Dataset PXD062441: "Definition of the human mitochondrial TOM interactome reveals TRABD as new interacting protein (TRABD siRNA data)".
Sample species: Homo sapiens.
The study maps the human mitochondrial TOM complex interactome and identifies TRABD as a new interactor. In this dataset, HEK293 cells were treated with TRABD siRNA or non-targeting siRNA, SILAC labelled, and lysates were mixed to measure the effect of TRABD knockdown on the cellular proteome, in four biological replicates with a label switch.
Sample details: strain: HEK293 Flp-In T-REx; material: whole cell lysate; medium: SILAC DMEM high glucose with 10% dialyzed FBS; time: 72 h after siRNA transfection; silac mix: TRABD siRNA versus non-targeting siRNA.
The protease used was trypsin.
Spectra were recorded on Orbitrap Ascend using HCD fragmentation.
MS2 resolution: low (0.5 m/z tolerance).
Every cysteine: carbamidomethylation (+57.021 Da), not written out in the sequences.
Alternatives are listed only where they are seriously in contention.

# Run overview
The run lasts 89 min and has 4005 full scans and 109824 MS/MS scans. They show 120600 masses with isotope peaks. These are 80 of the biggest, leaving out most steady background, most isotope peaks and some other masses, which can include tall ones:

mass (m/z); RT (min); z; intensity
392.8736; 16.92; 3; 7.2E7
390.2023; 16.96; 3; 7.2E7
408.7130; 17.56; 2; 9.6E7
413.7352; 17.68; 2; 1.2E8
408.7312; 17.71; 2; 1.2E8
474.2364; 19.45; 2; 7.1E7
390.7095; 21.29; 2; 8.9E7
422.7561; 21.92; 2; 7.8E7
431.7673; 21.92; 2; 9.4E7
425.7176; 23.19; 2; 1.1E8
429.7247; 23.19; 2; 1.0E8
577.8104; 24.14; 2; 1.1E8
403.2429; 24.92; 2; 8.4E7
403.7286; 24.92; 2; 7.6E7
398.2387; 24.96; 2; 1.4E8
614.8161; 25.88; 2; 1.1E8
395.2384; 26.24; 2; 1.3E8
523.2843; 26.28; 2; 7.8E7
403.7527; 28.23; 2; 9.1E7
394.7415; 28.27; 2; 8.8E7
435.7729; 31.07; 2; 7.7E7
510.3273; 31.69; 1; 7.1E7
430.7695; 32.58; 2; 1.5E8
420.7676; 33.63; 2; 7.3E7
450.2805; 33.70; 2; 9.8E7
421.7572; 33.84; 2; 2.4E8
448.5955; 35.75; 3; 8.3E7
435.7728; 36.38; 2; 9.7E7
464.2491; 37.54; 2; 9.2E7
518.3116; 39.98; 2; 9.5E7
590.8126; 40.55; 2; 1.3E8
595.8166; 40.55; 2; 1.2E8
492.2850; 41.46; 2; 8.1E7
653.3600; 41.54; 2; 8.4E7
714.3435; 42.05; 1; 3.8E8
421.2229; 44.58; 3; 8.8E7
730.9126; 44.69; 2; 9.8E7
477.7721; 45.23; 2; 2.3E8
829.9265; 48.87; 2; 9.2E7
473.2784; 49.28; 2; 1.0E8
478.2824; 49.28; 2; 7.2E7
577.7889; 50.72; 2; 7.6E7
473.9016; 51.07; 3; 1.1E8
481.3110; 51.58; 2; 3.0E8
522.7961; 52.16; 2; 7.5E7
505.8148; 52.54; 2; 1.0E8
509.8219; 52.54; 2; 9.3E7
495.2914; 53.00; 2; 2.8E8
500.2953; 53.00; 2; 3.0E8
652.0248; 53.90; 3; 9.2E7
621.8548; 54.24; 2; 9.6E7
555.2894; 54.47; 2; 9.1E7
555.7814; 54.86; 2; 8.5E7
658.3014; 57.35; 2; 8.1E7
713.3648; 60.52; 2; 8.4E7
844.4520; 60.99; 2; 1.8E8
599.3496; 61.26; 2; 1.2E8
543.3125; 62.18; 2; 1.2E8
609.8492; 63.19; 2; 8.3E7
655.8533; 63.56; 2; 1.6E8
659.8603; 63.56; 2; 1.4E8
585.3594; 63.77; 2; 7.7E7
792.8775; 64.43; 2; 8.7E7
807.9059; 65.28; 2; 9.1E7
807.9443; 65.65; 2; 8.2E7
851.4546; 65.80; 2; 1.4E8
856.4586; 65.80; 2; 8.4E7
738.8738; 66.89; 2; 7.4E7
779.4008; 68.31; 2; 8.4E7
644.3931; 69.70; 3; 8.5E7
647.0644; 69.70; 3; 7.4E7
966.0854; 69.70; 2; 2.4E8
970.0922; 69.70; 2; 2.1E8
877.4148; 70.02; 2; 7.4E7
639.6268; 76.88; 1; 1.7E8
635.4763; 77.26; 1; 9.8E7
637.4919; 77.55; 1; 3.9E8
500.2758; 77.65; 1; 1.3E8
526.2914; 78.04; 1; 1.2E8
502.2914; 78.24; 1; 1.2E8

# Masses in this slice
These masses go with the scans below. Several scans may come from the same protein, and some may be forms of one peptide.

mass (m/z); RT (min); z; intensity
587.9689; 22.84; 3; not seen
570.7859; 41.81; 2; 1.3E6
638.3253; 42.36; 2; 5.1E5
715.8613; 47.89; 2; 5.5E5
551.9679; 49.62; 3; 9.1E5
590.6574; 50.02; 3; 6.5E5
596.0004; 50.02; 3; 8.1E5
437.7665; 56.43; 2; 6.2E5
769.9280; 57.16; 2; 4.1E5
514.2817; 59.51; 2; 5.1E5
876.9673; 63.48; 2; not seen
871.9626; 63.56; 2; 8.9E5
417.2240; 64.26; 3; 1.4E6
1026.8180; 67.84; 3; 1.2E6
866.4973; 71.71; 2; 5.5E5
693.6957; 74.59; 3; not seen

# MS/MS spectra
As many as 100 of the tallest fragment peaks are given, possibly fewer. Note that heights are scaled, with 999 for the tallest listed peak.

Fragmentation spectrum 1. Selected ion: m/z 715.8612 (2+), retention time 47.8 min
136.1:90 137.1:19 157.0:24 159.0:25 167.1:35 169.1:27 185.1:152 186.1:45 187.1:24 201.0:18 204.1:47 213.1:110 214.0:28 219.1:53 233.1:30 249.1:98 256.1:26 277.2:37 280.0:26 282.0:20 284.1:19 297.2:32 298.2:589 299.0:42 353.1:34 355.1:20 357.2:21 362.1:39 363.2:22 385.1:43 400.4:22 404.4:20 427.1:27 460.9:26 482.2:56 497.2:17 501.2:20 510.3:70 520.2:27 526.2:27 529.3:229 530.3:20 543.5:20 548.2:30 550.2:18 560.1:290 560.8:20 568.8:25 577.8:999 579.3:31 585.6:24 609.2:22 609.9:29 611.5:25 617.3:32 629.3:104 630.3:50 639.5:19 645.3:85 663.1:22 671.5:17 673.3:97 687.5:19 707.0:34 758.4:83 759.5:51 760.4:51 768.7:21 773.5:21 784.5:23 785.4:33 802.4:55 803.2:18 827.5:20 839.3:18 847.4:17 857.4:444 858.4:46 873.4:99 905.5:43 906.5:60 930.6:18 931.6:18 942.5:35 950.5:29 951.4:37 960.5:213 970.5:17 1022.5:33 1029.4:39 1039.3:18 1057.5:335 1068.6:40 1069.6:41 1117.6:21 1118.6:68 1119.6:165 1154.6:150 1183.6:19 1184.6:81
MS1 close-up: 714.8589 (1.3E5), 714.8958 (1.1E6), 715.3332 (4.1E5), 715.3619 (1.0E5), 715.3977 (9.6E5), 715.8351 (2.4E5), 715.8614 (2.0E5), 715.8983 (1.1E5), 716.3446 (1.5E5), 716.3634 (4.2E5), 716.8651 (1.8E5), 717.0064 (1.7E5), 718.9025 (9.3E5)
Interpreted peaks:
y1+ +R(+10)	185.1
y2+ +L	298.2
y4+ +PD	510.3
y5+ +Y	673.3
y6+ +E	802.4
y7+ +A	873.4
y8+ +S	960.5
y9+ +P	1057.5
y9++	529.3
y10+ +P	1154.6
y10++	577.8
b2+ +LY	277.2
b6+	629.3
b7+ +E	758.4
y1-H2O+	167.1
y6-H2O+	784.5
y6-NH3+	785.4
y8-H2O+	942.5
a2+	249.1
imm Y	136.1
b6+ iso1	630.3
b7+ iso1	759.5
y6+ iso1	803.2
Rank 1: LYPPSAEYPDLR(+10) [99%]

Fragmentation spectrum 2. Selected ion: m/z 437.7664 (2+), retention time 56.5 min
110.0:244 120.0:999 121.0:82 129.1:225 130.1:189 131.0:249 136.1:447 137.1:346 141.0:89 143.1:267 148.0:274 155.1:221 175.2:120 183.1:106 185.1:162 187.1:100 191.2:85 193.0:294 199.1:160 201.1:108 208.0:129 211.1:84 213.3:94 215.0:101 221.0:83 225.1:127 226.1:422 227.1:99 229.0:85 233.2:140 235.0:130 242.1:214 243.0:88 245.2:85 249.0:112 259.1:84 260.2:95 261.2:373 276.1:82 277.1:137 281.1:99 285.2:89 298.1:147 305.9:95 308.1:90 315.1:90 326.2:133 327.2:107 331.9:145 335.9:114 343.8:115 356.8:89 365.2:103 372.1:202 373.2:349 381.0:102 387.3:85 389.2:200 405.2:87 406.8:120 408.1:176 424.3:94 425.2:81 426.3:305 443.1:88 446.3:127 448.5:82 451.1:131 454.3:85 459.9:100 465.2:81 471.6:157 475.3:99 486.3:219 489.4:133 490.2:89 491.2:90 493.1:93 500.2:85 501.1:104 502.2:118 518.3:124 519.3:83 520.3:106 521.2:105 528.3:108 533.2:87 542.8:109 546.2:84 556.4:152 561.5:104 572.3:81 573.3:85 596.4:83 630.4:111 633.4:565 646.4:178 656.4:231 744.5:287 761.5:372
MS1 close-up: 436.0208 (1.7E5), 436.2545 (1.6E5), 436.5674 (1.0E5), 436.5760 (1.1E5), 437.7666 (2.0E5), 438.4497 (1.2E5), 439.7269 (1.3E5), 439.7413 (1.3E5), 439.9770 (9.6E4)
Interpreted peaks:
y1+ +K(+8)	155.1
y2+ +A	226.1
y3+ +F	373.2
y4+ +L	486.3
y5+ +F	633.4
y6+ +Q	761.5
b2+ +LQ	242.1
b3+ +F	389.2
b2-NH3+	225.1
b3-NH3+	372.1
imm F	120.0
Rank 1: LQFLFAK(+8) [99%]

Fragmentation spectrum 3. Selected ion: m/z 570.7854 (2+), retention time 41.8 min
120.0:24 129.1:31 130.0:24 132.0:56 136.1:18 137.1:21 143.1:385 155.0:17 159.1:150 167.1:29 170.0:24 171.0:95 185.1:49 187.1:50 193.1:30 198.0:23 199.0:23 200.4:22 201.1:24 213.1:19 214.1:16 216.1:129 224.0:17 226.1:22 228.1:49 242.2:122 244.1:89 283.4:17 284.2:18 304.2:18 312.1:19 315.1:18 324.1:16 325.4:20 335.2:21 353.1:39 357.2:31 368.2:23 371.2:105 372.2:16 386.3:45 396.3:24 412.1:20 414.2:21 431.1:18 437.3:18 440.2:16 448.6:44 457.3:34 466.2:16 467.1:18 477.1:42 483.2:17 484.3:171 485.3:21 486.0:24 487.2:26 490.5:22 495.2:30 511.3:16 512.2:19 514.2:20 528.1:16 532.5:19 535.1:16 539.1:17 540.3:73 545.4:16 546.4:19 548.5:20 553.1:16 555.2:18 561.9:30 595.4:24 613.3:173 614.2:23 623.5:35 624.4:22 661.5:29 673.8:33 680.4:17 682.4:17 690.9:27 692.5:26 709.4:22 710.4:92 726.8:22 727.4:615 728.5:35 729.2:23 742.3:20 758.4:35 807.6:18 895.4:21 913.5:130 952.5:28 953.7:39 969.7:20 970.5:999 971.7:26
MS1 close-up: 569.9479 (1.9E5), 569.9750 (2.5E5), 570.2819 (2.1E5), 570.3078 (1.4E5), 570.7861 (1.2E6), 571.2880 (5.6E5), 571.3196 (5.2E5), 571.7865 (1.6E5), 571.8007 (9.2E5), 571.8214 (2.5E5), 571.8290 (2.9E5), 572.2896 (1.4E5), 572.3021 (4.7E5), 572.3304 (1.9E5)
Interpreted peaks:
y1+ +R(+10)	185.1
y2+ +G	242.2
y3+ +E	371.2
y4+ +L	484.3
y5+ +E	613.3
y6+ +N	727.4
y7+ +W	913.5
y8+ +G	970.5
b2+ +AV	171.0
b3+ +G	228.1
b4+ +W	414.2
y1-H2O+	167.1
y5-H2O+	595.4
y6-H2O+	709.4
y6-NH3+	710.4
y7-H2O+	895.4
y8-H2O+	952.5
b4-H2O+	396.3
a2+	143.1
a4+	386.3
imm W	159.1
y3+ iso1	372.2
y4+ iso1	485.3
y5+ iso1	614.2
y6+ iso1	728.5
y8+ iso1	971.7
Rank 1: AVGWNELEGR(+10) [99%]

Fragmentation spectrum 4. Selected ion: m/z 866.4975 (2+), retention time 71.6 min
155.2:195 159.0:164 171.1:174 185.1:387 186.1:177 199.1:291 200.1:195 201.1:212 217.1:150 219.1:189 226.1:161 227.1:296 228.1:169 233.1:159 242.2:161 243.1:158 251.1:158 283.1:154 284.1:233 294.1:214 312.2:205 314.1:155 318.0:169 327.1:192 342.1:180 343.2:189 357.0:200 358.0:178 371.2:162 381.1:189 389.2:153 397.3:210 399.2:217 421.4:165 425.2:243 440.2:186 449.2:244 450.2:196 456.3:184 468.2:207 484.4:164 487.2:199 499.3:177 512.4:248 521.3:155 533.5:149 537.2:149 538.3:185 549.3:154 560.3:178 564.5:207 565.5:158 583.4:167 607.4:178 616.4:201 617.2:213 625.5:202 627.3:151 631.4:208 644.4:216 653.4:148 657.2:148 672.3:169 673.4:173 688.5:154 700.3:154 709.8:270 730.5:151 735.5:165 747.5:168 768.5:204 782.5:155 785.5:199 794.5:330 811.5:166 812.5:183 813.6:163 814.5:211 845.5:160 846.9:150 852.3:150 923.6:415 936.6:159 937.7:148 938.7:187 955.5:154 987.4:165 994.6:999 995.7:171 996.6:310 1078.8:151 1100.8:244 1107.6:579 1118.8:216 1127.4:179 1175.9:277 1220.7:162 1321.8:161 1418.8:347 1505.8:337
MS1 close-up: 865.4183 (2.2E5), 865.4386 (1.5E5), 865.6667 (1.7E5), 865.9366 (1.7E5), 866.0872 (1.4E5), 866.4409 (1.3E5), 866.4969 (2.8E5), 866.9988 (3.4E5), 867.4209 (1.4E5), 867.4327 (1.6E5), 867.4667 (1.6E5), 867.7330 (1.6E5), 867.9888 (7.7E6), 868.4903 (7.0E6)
Interpreted peaks:
y1+ +R(+10)	185.1
y3+ +VL	397.3
y4+ +Y	560.3
y5+ +A	631.4
y6+ +Y	794.5
y7+ +E	923.6
y8+ +A	994.6
y9+ +L	1107.6
y10+ +L	1220.7
y11+ +T	1321.8
y12+ +P	1418.8
y13+ +S	1505.8
b2+ +II	227.1
b3+ +S	314.1
b5+ +PT	512.4
b6+ +L	625.5
b6-H2O+	607.4
a5+	484.4
y8+ iso1	995.7
Rank 1: IISPTLLAEYAYVLR(+10) [99%]

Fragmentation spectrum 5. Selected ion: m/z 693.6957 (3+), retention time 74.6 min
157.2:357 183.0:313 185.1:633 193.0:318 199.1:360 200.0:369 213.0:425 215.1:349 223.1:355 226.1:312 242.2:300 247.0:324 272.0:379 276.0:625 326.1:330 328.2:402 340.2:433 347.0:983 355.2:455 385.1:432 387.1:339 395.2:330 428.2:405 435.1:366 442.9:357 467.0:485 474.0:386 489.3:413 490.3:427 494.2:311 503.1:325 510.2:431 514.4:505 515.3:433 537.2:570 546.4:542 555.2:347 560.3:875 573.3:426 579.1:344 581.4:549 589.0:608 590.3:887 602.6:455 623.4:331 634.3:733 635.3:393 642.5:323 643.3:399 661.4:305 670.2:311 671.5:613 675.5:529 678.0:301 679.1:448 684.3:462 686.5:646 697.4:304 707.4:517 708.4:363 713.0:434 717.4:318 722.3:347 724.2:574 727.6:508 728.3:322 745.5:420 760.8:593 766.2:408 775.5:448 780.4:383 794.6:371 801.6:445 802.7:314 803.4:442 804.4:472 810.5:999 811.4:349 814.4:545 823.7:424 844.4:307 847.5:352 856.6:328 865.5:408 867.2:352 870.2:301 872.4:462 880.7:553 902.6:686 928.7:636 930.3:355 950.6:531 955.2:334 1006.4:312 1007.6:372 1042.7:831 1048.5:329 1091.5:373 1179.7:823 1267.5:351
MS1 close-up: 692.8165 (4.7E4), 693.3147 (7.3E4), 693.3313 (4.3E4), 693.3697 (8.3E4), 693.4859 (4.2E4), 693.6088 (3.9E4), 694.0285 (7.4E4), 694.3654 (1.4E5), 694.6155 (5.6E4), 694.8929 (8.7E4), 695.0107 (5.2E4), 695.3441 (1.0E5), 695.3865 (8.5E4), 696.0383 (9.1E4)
Interpreted peaks:
y1+ +R(+10)	185.1
y3+ +TT	387.1
y5+ +VS	573.3
y6+ +I	686.5
y7+ +Q	814.4
y9+ +DI	1042.7
y10+ +H	1179.7
y10++	590.3
y14++	810.5
y15++ +I	867.2
y16++ +A	902.6
b2+ +CD	276.0
b3+ +A	347.0
b12++	697.4
b14++ +IV	803.4
Rank 1: CDAIVDLIHDIQIVSTTR(+10) [99%]

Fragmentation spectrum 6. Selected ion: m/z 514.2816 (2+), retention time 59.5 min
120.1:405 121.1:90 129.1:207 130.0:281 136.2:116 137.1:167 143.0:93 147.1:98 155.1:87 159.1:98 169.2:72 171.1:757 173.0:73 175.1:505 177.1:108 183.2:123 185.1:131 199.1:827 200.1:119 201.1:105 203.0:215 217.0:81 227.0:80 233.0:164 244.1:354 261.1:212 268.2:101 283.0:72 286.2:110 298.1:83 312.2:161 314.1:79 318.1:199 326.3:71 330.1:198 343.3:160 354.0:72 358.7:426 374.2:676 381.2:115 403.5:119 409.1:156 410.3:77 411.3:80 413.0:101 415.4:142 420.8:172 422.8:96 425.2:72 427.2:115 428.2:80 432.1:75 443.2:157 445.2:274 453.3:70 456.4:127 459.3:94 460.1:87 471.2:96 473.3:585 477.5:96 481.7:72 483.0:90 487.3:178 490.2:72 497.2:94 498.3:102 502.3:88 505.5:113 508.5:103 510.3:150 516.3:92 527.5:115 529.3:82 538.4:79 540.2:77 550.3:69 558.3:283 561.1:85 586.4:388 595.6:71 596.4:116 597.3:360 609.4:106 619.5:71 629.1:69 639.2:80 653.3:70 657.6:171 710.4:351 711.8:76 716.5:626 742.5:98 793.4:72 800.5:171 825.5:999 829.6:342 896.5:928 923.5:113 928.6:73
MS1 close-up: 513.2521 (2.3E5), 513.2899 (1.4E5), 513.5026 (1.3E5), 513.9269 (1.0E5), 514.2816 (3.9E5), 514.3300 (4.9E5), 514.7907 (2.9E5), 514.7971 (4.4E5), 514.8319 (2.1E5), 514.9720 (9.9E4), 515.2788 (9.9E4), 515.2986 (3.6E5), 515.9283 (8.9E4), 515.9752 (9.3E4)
Interpreted peaks:
y1+ +K(+8)	155.1
y2+ +L	268.2
y3+ +L	381.2
y4+ +E	510.3
y5+ +S	597.3
y6+ +L	710.4
y7+ +D	825.5
y8+ +A	896.5
b2+ +MA	203.0
b3+ +D	318.1
y1-H2O+	137.1
b2-H2O+	185.1
a2+	175.1
a5+	490.2
precursor-H2O++	505.5
Rank 1: MADLSELLK(+8) [99%]

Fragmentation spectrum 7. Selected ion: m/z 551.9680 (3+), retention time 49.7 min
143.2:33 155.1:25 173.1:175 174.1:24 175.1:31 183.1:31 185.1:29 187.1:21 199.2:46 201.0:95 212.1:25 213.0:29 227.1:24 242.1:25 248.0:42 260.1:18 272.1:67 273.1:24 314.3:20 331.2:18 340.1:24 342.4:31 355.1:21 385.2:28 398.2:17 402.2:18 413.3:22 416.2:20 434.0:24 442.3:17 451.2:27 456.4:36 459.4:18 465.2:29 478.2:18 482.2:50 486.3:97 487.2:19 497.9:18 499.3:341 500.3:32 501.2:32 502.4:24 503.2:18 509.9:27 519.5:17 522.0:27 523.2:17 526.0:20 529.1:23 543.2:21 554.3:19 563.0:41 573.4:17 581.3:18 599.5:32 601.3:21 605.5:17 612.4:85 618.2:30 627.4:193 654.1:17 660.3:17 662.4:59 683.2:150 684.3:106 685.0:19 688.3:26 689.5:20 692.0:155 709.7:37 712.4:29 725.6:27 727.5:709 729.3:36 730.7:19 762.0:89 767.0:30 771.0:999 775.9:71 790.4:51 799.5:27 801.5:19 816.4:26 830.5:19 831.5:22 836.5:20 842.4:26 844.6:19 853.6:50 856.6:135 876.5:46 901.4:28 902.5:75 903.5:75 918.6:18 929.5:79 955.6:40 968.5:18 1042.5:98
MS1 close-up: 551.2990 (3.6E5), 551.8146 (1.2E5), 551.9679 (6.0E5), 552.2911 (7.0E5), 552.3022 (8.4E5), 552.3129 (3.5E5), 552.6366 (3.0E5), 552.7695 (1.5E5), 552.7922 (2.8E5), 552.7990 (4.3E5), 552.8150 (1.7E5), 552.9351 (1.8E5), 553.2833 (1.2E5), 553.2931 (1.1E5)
Interpreted peaks:
y1+ +R	175.1
y4+ +PNL	499.3
y5+ +L	612.4
y6+ +L	725.6
y7+ +Q	853.6
y8+ +D	968.5
y9++ +R	563.0
y11++ +EE	692.0
y12++ +A	727.5
y13++ +S	771.0
b3+ +LSA	272.1
b8+	929.5
b8++	465.2
b9+ +L	1042.5
y13-H2O++	762.0
a2+	173.1
b2+ or b4++	201.0
y4+ iso1	500.3
Rank 1: LSAEERDQLLPNLR [99%]

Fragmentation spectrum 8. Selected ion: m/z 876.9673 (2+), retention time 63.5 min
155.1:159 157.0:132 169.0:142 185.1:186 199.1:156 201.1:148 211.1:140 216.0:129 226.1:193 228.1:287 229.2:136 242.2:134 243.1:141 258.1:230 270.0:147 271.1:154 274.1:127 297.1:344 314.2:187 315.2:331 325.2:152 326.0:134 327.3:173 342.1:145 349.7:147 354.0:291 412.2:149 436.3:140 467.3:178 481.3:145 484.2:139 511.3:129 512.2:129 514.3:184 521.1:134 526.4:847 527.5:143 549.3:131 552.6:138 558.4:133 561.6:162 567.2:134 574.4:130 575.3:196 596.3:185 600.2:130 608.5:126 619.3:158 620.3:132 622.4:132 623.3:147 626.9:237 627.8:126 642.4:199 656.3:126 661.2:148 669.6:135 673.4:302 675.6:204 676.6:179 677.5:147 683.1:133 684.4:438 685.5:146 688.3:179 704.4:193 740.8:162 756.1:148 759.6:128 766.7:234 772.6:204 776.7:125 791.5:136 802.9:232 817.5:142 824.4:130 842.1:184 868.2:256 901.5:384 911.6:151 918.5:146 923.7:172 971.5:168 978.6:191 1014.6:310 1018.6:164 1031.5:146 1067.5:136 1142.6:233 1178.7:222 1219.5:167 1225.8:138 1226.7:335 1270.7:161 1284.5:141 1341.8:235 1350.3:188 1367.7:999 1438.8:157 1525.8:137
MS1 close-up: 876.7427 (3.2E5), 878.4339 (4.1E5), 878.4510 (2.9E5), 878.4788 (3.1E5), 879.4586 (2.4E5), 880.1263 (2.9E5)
Interpreted peaks:
y1+ +R(+10)	185.1
y4+ +PPF	526.4
y5+ +F	673.4
y6+ +V	772.6
y7+ +E	901.5
y8+ +I	1014.6
y9+ +Q	1142.6
y10+ +Q	1270.7
y11+ +P	1367.7
y11++	684.4
y12+ +A	1438.8
y13+ +S	1525.8
b2+ +IN	228.1
b3+ +S	315.2
y2-H2O+	314.2
y3-NH3+	412.2
b2-NH3+	211.1
b3-H2O+	297.1
precursor-H2O++	868.2
y4+ iso1	527.5
Rank 1: INSAPQQIEVFPPFR(+10) [99%]

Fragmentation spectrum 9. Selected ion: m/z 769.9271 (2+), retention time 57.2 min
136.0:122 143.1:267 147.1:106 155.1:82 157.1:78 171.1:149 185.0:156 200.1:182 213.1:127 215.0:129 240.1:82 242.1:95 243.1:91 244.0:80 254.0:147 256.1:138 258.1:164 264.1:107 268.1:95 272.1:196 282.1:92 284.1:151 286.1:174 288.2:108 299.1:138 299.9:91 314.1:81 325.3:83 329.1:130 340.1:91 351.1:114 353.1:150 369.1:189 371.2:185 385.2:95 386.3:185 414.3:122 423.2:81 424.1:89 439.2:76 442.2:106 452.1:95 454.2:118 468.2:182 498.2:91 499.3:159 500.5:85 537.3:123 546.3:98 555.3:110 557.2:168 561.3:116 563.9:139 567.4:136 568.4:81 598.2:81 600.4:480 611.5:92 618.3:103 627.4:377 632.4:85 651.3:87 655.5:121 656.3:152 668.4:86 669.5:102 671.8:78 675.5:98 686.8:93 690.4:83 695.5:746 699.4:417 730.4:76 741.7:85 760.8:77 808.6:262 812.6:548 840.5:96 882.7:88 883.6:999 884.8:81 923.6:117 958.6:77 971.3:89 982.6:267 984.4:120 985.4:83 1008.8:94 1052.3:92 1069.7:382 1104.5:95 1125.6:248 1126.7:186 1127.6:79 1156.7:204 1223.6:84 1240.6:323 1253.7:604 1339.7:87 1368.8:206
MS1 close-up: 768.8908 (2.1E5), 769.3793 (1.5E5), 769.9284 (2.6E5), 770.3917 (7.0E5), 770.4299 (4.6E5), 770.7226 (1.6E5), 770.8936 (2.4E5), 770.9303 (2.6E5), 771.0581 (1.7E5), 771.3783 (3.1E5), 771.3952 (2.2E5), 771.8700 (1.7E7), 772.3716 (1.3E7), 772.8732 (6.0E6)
Interpreted peaks:
y1+ +K(+8)	155.1
y2+ +S	242.1
y3+ +S	329.1
y4+ +G	386.3
y5+ +L	499.3
y6+ +T	600.4
y7+ +V	699.4
y8+ +L	812.6
y9+ +A	883.6
y10+ +V	982.6
y11+ +S	1069.7
y12+ +S	1156.7
y13+ +P	1253.7
y13++	627.4
y14+ +D	1368.8
b2+ +AV	171.1
b3+ +D	286.1
b6+ +PSS	557.2
b7+ +V	656.3
b9+ +AL	840.5
b3-H2O+	268.1
b5-H2O+	452.1
a2+	143.1
a3+	258.1
a5+ or y9++	442.2
precursor-H2O++	760.8
Rank 1: AVDPSSVALVTLGSSK(+8) [99%]

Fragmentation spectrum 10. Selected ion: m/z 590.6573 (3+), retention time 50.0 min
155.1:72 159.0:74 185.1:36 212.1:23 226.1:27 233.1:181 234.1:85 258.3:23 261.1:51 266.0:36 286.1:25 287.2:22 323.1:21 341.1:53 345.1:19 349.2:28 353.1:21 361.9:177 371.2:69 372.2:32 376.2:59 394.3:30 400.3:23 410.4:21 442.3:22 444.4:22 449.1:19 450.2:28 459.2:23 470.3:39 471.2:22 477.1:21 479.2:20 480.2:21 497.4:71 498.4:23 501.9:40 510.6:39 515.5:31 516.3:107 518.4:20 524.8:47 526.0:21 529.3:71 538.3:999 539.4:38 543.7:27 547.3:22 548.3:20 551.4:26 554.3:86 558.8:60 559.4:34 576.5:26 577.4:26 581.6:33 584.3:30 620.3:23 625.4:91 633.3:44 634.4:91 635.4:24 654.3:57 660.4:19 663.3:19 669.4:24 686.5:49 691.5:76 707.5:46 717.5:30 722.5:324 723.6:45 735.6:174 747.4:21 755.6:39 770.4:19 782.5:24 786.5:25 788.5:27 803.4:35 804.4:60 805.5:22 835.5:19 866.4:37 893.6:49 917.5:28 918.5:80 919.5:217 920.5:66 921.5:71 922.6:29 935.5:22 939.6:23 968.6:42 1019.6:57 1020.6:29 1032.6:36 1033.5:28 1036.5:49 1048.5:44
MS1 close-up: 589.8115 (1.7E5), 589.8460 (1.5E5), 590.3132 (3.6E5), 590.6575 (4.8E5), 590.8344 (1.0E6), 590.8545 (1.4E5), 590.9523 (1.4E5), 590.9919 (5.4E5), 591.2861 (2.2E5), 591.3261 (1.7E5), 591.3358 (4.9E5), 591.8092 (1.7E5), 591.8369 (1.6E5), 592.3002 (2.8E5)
Interpreted peaks:
y4+	400.3
y5+ +P	497.4
y6+ +G	554.3
y7+ +A	625.4
y8+ +P	722.5
y8++	361.9
y9+ +L	835.5
y11+ +PS	1019.6
y12++ +P	558.8
b2+ +ME	261.1
b6+	654.3
b9+ +PPS	935.5
b10+ +L	1048.5
b3-H2O+	371.2
a2+	233.1
y5+ iso1	498.4
y8+ iso1	723.6
y11+ iso1	1020.6
Rank 1: MEKPPAPPSLPAGPPGVK [99%]

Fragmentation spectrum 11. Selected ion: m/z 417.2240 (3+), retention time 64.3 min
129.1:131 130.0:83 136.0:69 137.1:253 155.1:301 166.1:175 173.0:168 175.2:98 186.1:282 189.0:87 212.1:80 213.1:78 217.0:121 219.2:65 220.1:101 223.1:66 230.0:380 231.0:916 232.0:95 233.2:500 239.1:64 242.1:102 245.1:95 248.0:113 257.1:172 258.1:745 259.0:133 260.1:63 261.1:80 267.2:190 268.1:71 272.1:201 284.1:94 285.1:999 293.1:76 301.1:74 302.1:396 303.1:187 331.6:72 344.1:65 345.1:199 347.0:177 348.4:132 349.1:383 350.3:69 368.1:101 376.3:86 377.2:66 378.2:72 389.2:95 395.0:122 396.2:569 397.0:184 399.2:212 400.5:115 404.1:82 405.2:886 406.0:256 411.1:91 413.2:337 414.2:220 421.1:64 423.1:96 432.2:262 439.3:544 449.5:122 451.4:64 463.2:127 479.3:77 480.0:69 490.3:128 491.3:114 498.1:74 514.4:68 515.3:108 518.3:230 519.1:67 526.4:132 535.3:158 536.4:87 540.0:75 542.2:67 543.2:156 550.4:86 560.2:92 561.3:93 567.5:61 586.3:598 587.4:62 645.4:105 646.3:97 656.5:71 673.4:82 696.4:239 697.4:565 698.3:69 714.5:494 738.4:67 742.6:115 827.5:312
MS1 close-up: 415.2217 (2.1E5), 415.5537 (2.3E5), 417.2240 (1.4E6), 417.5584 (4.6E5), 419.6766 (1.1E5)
Interpreted peaks:
y1+ +K(+8)	155.1
y2+ +F	302.1
y3+ +H	439.3
y4+ +F	586.3
y5+ +Q	714.5
y6+ +L	827.5
y8++ +FF	561.3
y1-H2O+	137.1
b4-H2O+	518.3
b4-H2O+ iso1	519.1
y4+ iso1	587.4
Rank 1: QFFLQFHFK(+8) [99%]

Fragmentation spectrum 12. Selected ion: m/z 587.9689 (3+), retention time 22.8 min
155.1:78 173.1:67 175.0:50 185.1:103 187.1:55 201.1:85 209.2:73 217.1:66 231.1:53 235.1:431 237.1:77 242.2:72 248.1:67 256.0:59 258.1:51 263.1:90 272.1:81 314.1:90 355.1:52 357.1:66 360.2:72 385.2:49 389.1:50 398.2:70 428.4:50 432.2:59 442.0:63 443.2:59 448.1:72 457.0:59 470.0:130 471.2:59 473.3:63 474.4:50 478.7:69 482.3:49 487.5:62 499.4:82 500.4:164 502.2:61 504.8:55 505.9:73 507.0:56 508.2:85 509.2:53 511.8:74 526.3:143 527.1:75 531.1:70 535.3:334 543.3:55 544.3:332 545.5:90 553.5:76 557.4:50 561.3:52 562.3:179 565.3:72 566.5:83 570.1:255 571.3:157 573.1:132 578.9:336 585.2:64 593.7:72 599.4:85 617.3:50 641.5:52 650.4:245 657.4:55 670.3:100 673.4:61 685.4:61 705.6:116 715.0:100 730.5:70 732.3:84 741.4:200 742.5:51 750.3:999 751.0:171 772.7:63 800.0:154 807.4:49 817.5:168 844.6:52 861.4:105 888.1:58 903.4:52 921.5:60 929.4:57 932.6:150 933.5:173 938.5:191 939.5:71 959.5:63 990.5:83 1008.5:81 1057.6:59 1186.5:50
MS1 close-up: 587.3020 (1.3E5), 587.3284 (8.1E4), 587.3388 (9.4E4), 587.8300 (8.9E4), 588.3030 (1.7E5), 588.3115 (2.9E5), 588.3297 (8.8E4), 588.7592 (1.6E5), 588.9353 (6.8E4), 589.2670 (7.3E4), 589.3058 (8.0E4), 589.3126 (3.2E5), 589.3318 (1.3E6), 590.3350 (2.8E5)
Interpreted peaks:
y1+ +K(+8)	155.1
y3+ +NE	398.2
y7+	921.5
y8+ +K(+8)	1057.6
y9+ +E	1186.5
y10++ +I	650.4
y11++ +E	715.0
y12++ +A	750.3
y13++ +V	800.0
b2+ +YV	263.1
y12-H2O++	741.4
a2+	235.1
Rank 1: YVAEIEK(+8)EK(+8)EENEK(+8) [99%]

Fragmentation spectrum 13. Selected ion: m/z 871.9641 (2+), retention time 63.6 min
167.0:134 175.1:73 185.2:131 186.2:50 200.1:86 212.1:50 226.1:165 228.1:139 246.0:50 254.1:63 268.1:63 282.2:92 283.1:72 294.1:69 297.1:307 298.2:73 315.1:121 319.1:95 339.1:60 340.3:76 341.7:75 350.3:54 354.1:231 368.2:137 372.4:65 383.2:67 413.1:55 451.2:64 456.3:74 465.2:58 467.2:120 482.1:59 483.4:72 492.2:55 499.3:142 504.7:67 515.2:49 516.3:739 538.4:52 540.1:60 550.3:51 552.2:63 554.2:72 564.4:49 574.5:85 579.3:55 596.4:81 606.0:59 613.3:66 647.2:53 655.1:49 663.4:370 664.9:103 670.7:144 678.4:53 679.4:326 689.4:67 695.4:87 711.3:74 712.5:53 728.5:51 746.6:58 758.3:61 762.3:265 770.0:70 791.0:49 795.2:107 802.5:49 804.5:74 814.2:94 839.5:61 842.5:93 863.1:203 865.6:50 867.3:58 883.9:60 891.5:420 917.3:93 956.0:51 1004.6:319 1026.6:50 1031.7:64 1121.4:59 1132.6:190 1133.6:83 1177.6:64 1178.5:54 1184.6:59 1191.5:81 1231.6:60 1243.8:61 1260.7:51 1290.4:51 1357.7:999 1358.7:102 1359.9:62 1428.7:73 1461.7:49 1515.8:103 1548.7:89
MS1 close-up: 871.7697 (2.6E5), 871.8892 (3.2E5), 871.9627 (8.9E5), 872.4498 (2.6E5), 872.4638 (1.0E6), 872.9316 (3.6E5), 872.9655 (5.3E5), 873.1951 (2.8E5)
Compared with scan 8, this peptide measures about 10.01 Da lighter. The peaks in common include scan 8's b2+ and b3+. Moved by the same mass: that scan's y1+ to 175.1, y4+ to 516.3, y5+ to 663.4, y6+ to 762.3, y7+ to 891.5.
Interpreted peaks:
y1+ +R	175.1
y4+ +PPF	516.3
y5+ +F	663.4
y6+ +V	762.3
y7+ +E	891.5
y8+ +I	1004.6
y9+ +Q	1132.6
y10+ +Q	1260.7
y11+ +P	1357.7
y11++	679.4
y12+ +A	1428.7
y13+ +S	1515.8
b2+ +IN	228.1
b3+ +S	315.1
b5+ +AP	483.4
y4-NH3+	499.3
b3-H2O+	297.1
b4-H2O+	368.2
b5-H2O+	465.2
a2+	200.1
precursor-H2O++	863.1
y9+ iso1	1133.6
y11+ iso1	1358.7
Rank 1: INSAPQQIEVFPPFR [99%]

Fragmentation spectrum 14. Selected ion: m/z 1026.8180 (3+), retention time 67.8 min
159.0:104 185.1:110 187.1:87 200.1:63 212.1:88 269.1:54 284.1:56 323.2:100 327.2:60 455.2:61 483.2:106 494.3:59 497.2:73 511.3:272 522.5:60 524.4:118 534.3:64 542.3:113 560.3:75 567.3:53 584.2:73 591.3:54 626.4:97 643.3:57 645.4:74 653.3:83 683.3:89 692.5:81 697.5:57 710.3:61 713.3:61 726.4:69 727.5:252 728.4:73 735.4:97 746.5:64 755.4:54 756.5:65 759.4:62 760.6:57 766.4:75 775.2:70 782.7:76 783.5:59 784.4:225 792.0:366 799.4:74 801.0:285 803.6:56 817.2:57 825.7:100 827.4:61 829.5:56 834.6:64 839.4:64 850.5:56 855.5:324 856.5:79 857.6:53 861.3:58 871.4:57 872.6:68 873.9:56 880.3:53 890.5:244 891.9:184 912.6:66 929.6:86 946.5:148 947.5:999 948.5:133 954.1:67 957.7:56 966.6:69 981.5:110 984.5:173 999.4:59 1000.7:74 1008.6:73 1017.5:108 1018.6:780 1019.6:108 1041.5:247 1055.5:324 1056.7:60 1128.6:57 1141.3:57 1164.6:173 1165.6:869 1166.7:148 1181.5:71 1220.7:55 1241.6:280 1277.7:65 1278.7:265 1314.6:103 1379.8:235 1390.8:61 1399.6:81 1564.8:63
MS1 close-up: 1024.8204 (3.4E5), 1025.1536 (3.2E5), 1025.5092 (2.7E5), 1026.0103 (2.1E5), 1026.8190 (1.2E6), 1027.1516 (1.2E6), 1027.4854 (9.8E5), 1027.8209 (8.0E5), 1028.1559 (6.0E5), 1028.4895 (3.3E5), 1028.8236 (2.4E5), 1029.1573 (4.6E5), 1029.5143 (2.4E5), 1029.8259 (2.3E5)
Interpreted peaks:
y1+ +R(+10)	185.1
y2+ +V	284.1
y4+ +NL	511.3
y5+ +D	626.4
y6+ +T	727.5
y7+ +Y	890.5
y8+ +G	947.5
y9+ +A	1018.6
y10+ +F	1165.6
y11+ +L	1278.7
y12+ +T	1379.8
y14+ +GQ	1564.8
b6+	683.3
b7+ +T	784.4
b8+ +S	871.4
b9+ +L	984.5
b10+ +A	1055.5
b11+ +W	1241.6
b13+ +SA	1399.6
b16++ +DGQ	850.5
y4-NH3+	494.3
b7-H2O+	766.4
b17-H2O++	891.9
imm W	159.0
y6+ iso1	728.4
y8+ iso1	948.5
y9+ iso1	1019.6
b10+ iso1	1056.7
y10+ iso1	1166.7
Rank 1: AEPPQCTSLAWSADGQTLFAGYTDNLVR(+10) [99%]

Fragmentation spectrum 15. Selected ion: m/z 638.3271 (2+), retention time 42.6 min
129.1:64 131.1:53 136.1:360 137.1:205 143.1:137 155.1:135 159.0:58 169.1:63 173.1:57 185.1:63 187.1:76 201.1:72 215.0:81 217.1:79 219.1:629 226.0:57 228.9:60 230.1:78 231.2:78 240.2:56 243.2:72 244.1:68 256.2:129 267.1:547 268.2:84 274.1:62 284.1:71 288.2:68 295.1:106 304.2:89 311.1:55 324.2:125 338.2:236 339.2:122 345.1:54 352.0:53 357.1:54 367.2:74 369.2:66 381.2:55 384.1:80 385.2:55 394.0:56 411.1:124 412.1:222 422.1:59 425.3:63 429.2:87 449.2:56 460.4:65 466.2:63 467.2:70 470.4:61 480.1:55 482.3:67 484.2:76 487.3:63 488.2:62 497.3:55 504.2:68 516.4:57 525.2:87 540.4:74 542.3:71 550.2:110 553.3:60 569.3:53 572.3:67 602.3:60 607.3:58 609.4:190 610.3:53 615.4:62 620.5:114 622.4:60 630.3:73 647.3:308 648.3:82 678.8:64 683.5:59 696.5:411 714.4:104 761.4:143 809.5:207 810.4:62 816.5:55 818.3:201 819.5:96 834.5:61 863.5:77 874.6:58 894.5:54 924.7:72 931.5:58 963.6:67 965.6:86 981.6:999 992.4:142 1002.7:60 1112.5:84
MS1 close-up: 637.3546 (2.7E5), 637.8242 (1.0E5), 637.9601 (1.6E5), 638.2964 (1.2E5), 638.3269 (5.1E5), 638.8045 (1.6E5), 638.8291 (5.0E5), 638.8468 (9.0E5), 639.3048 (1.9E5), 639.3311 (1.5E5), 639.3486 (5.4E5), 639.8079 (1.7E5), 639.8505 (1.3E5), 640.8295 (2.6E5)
Interpreted peaks:
y1+ +K(+8)	155.1
y6+	609.4
y7+ +S	696.5
y8+ +L	809.5
y10+ +GD	981.6
y11+ +M	1112.5
b2+ +YM	295.1
b4+ +GD	467.2
y10-H2O+	963.6
b4-H2O+	449.2
a2+	267.1
a3+	324.2
y6+ iso1	610.3
y8+ iso1	810.4
Rank 1: YMGDLSGGQVLK(+8) [99%]

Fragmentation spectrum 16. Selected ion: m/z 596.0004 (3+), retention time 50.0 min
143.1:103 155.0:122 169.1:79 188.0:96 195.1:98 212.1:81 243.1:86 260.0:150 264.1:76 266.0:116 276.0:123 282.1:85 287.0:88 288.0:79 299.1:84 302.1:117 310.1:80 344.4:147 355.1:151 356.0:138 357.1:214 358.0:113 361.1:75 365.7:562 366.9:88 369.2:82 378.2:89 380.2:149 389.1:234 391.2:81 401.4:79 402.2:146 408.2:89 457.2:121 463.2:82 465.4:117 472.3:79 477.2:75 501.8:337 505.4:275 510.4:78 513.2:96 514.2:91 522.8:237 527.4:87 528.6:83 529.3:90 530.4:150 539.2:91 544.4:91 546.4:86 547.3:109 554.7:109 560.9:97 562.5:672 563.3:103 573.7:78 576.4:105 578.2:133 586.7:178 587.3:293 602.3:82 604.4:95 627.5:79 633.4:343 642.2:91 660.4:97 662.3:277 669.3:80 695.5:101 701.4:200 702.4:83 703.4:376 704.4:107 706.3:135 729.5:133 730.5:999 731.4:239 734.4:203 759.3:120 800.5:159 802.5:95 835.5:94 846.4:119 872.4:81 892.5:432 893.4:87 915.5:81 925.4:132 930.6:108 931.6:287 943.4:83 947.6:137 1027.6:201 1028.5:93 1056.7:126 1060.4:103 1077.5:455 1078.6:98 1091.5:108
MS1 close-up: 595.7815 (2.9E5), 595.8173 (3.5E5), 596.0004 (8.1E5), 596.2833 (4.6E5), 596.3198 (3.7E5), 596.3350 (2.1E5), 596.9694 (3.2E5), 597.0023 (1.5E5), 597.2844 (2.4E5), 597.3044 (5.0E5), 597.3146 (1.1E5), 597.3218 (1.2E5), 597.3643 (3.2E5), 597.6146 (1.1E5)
Interpreted peaks:
y4+	408.2
y5+ +P	505.4
y7+ +AG	633.4
y8+ +P	730.5
y8++	365.7
y10+ +SL	930.6
y11+ +P	1027.6
y15++	695.5
b6+	662.3
b7+ +P	759.3
b9+ +PS	943.4
b9++	472.3
b10+ +L	1056.7
b2-H2O+	243.1
b4-NH3+	477.2
a3+	369.2
b3-NH3+ or b7++	380.2
y6+ or y12++	562.5
y8+ iso1	731.4
y11+ iso1	1028.5
Rank 1: MEK(+8)PPAPPSLPAGPPGVK(+8) [99%]

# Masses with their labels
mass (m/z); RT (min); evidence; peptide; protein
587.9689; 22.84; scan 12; YVAEIEK(+8)EK(+8)EENEK(+8); PSMA7
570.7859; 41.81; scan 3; AVGWNELEGR(+10); PCBD1
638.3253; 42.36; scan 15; YMGDLSGGQVLK(+8); HMOX2
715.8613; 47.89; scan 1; LYPPSAEYPDLR(+10); CKMT1A
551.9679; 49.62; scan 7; LSAEERDQLLPNLR; PCBD1
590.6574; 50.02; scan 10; MEKPPAPPSLPAGPPGVK; SF3A2
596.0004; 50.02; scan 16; MEK(+8)PPAPPSLPAGPPGVK(+8); SF3A2
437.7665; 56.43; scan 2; LQFLFAK(+8); POGZ
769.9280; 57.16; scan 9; AVDPSSVALVTLGSSK(+8); NUP210
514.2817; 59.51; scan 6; MADLSELLK(+8); HMOX2
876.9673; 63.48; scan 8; INSAPQQIEVFPPFR(+10); NUP210
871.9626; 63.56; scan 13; INSAPQQIEVFPPFR; NUP210
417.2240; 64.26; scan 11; QFFLQFHFK(+8); SF3A2
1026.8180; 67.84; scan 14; AEPPQCTSLAWSADGQTLFAGYTDNLVR(+10); RACK1
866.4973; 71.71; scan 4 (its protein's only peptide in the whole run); IISPTLLAEYAYVLR(+10); METTL1 (rests on one peptide)
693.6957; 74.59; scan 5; CDAIVDLIHDIQIVSTTR(+10); NUP210

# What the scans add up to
- Scans 3 and 7: 2 peptides of Pterin-4-alpha-carbinolamine dehydratase (PCBD1, P61457). These scans cover residues 8-31 of its 104 residues.
- Scans 5, 8, 9 and 13: 3 peptides of Nuclear pore membrane glycoprotein 210 (NUP210, Q8TEM1). These scans cover residues 109-126, 645-660 and 1068-1082 of its 1887 residues.
- Scans 6 and 15: 2 peptides of Heme oxygenase 2 (HMOX2, P30519). These scans cover residues 30-38 and 157-168 of its 316 residues.
- Scans 10, 11 and 16: 2 peptides of Splicing factor 3A subunit 2 (SF3A2, Q15428). These scans cover residues 205-231 of its 464 residues.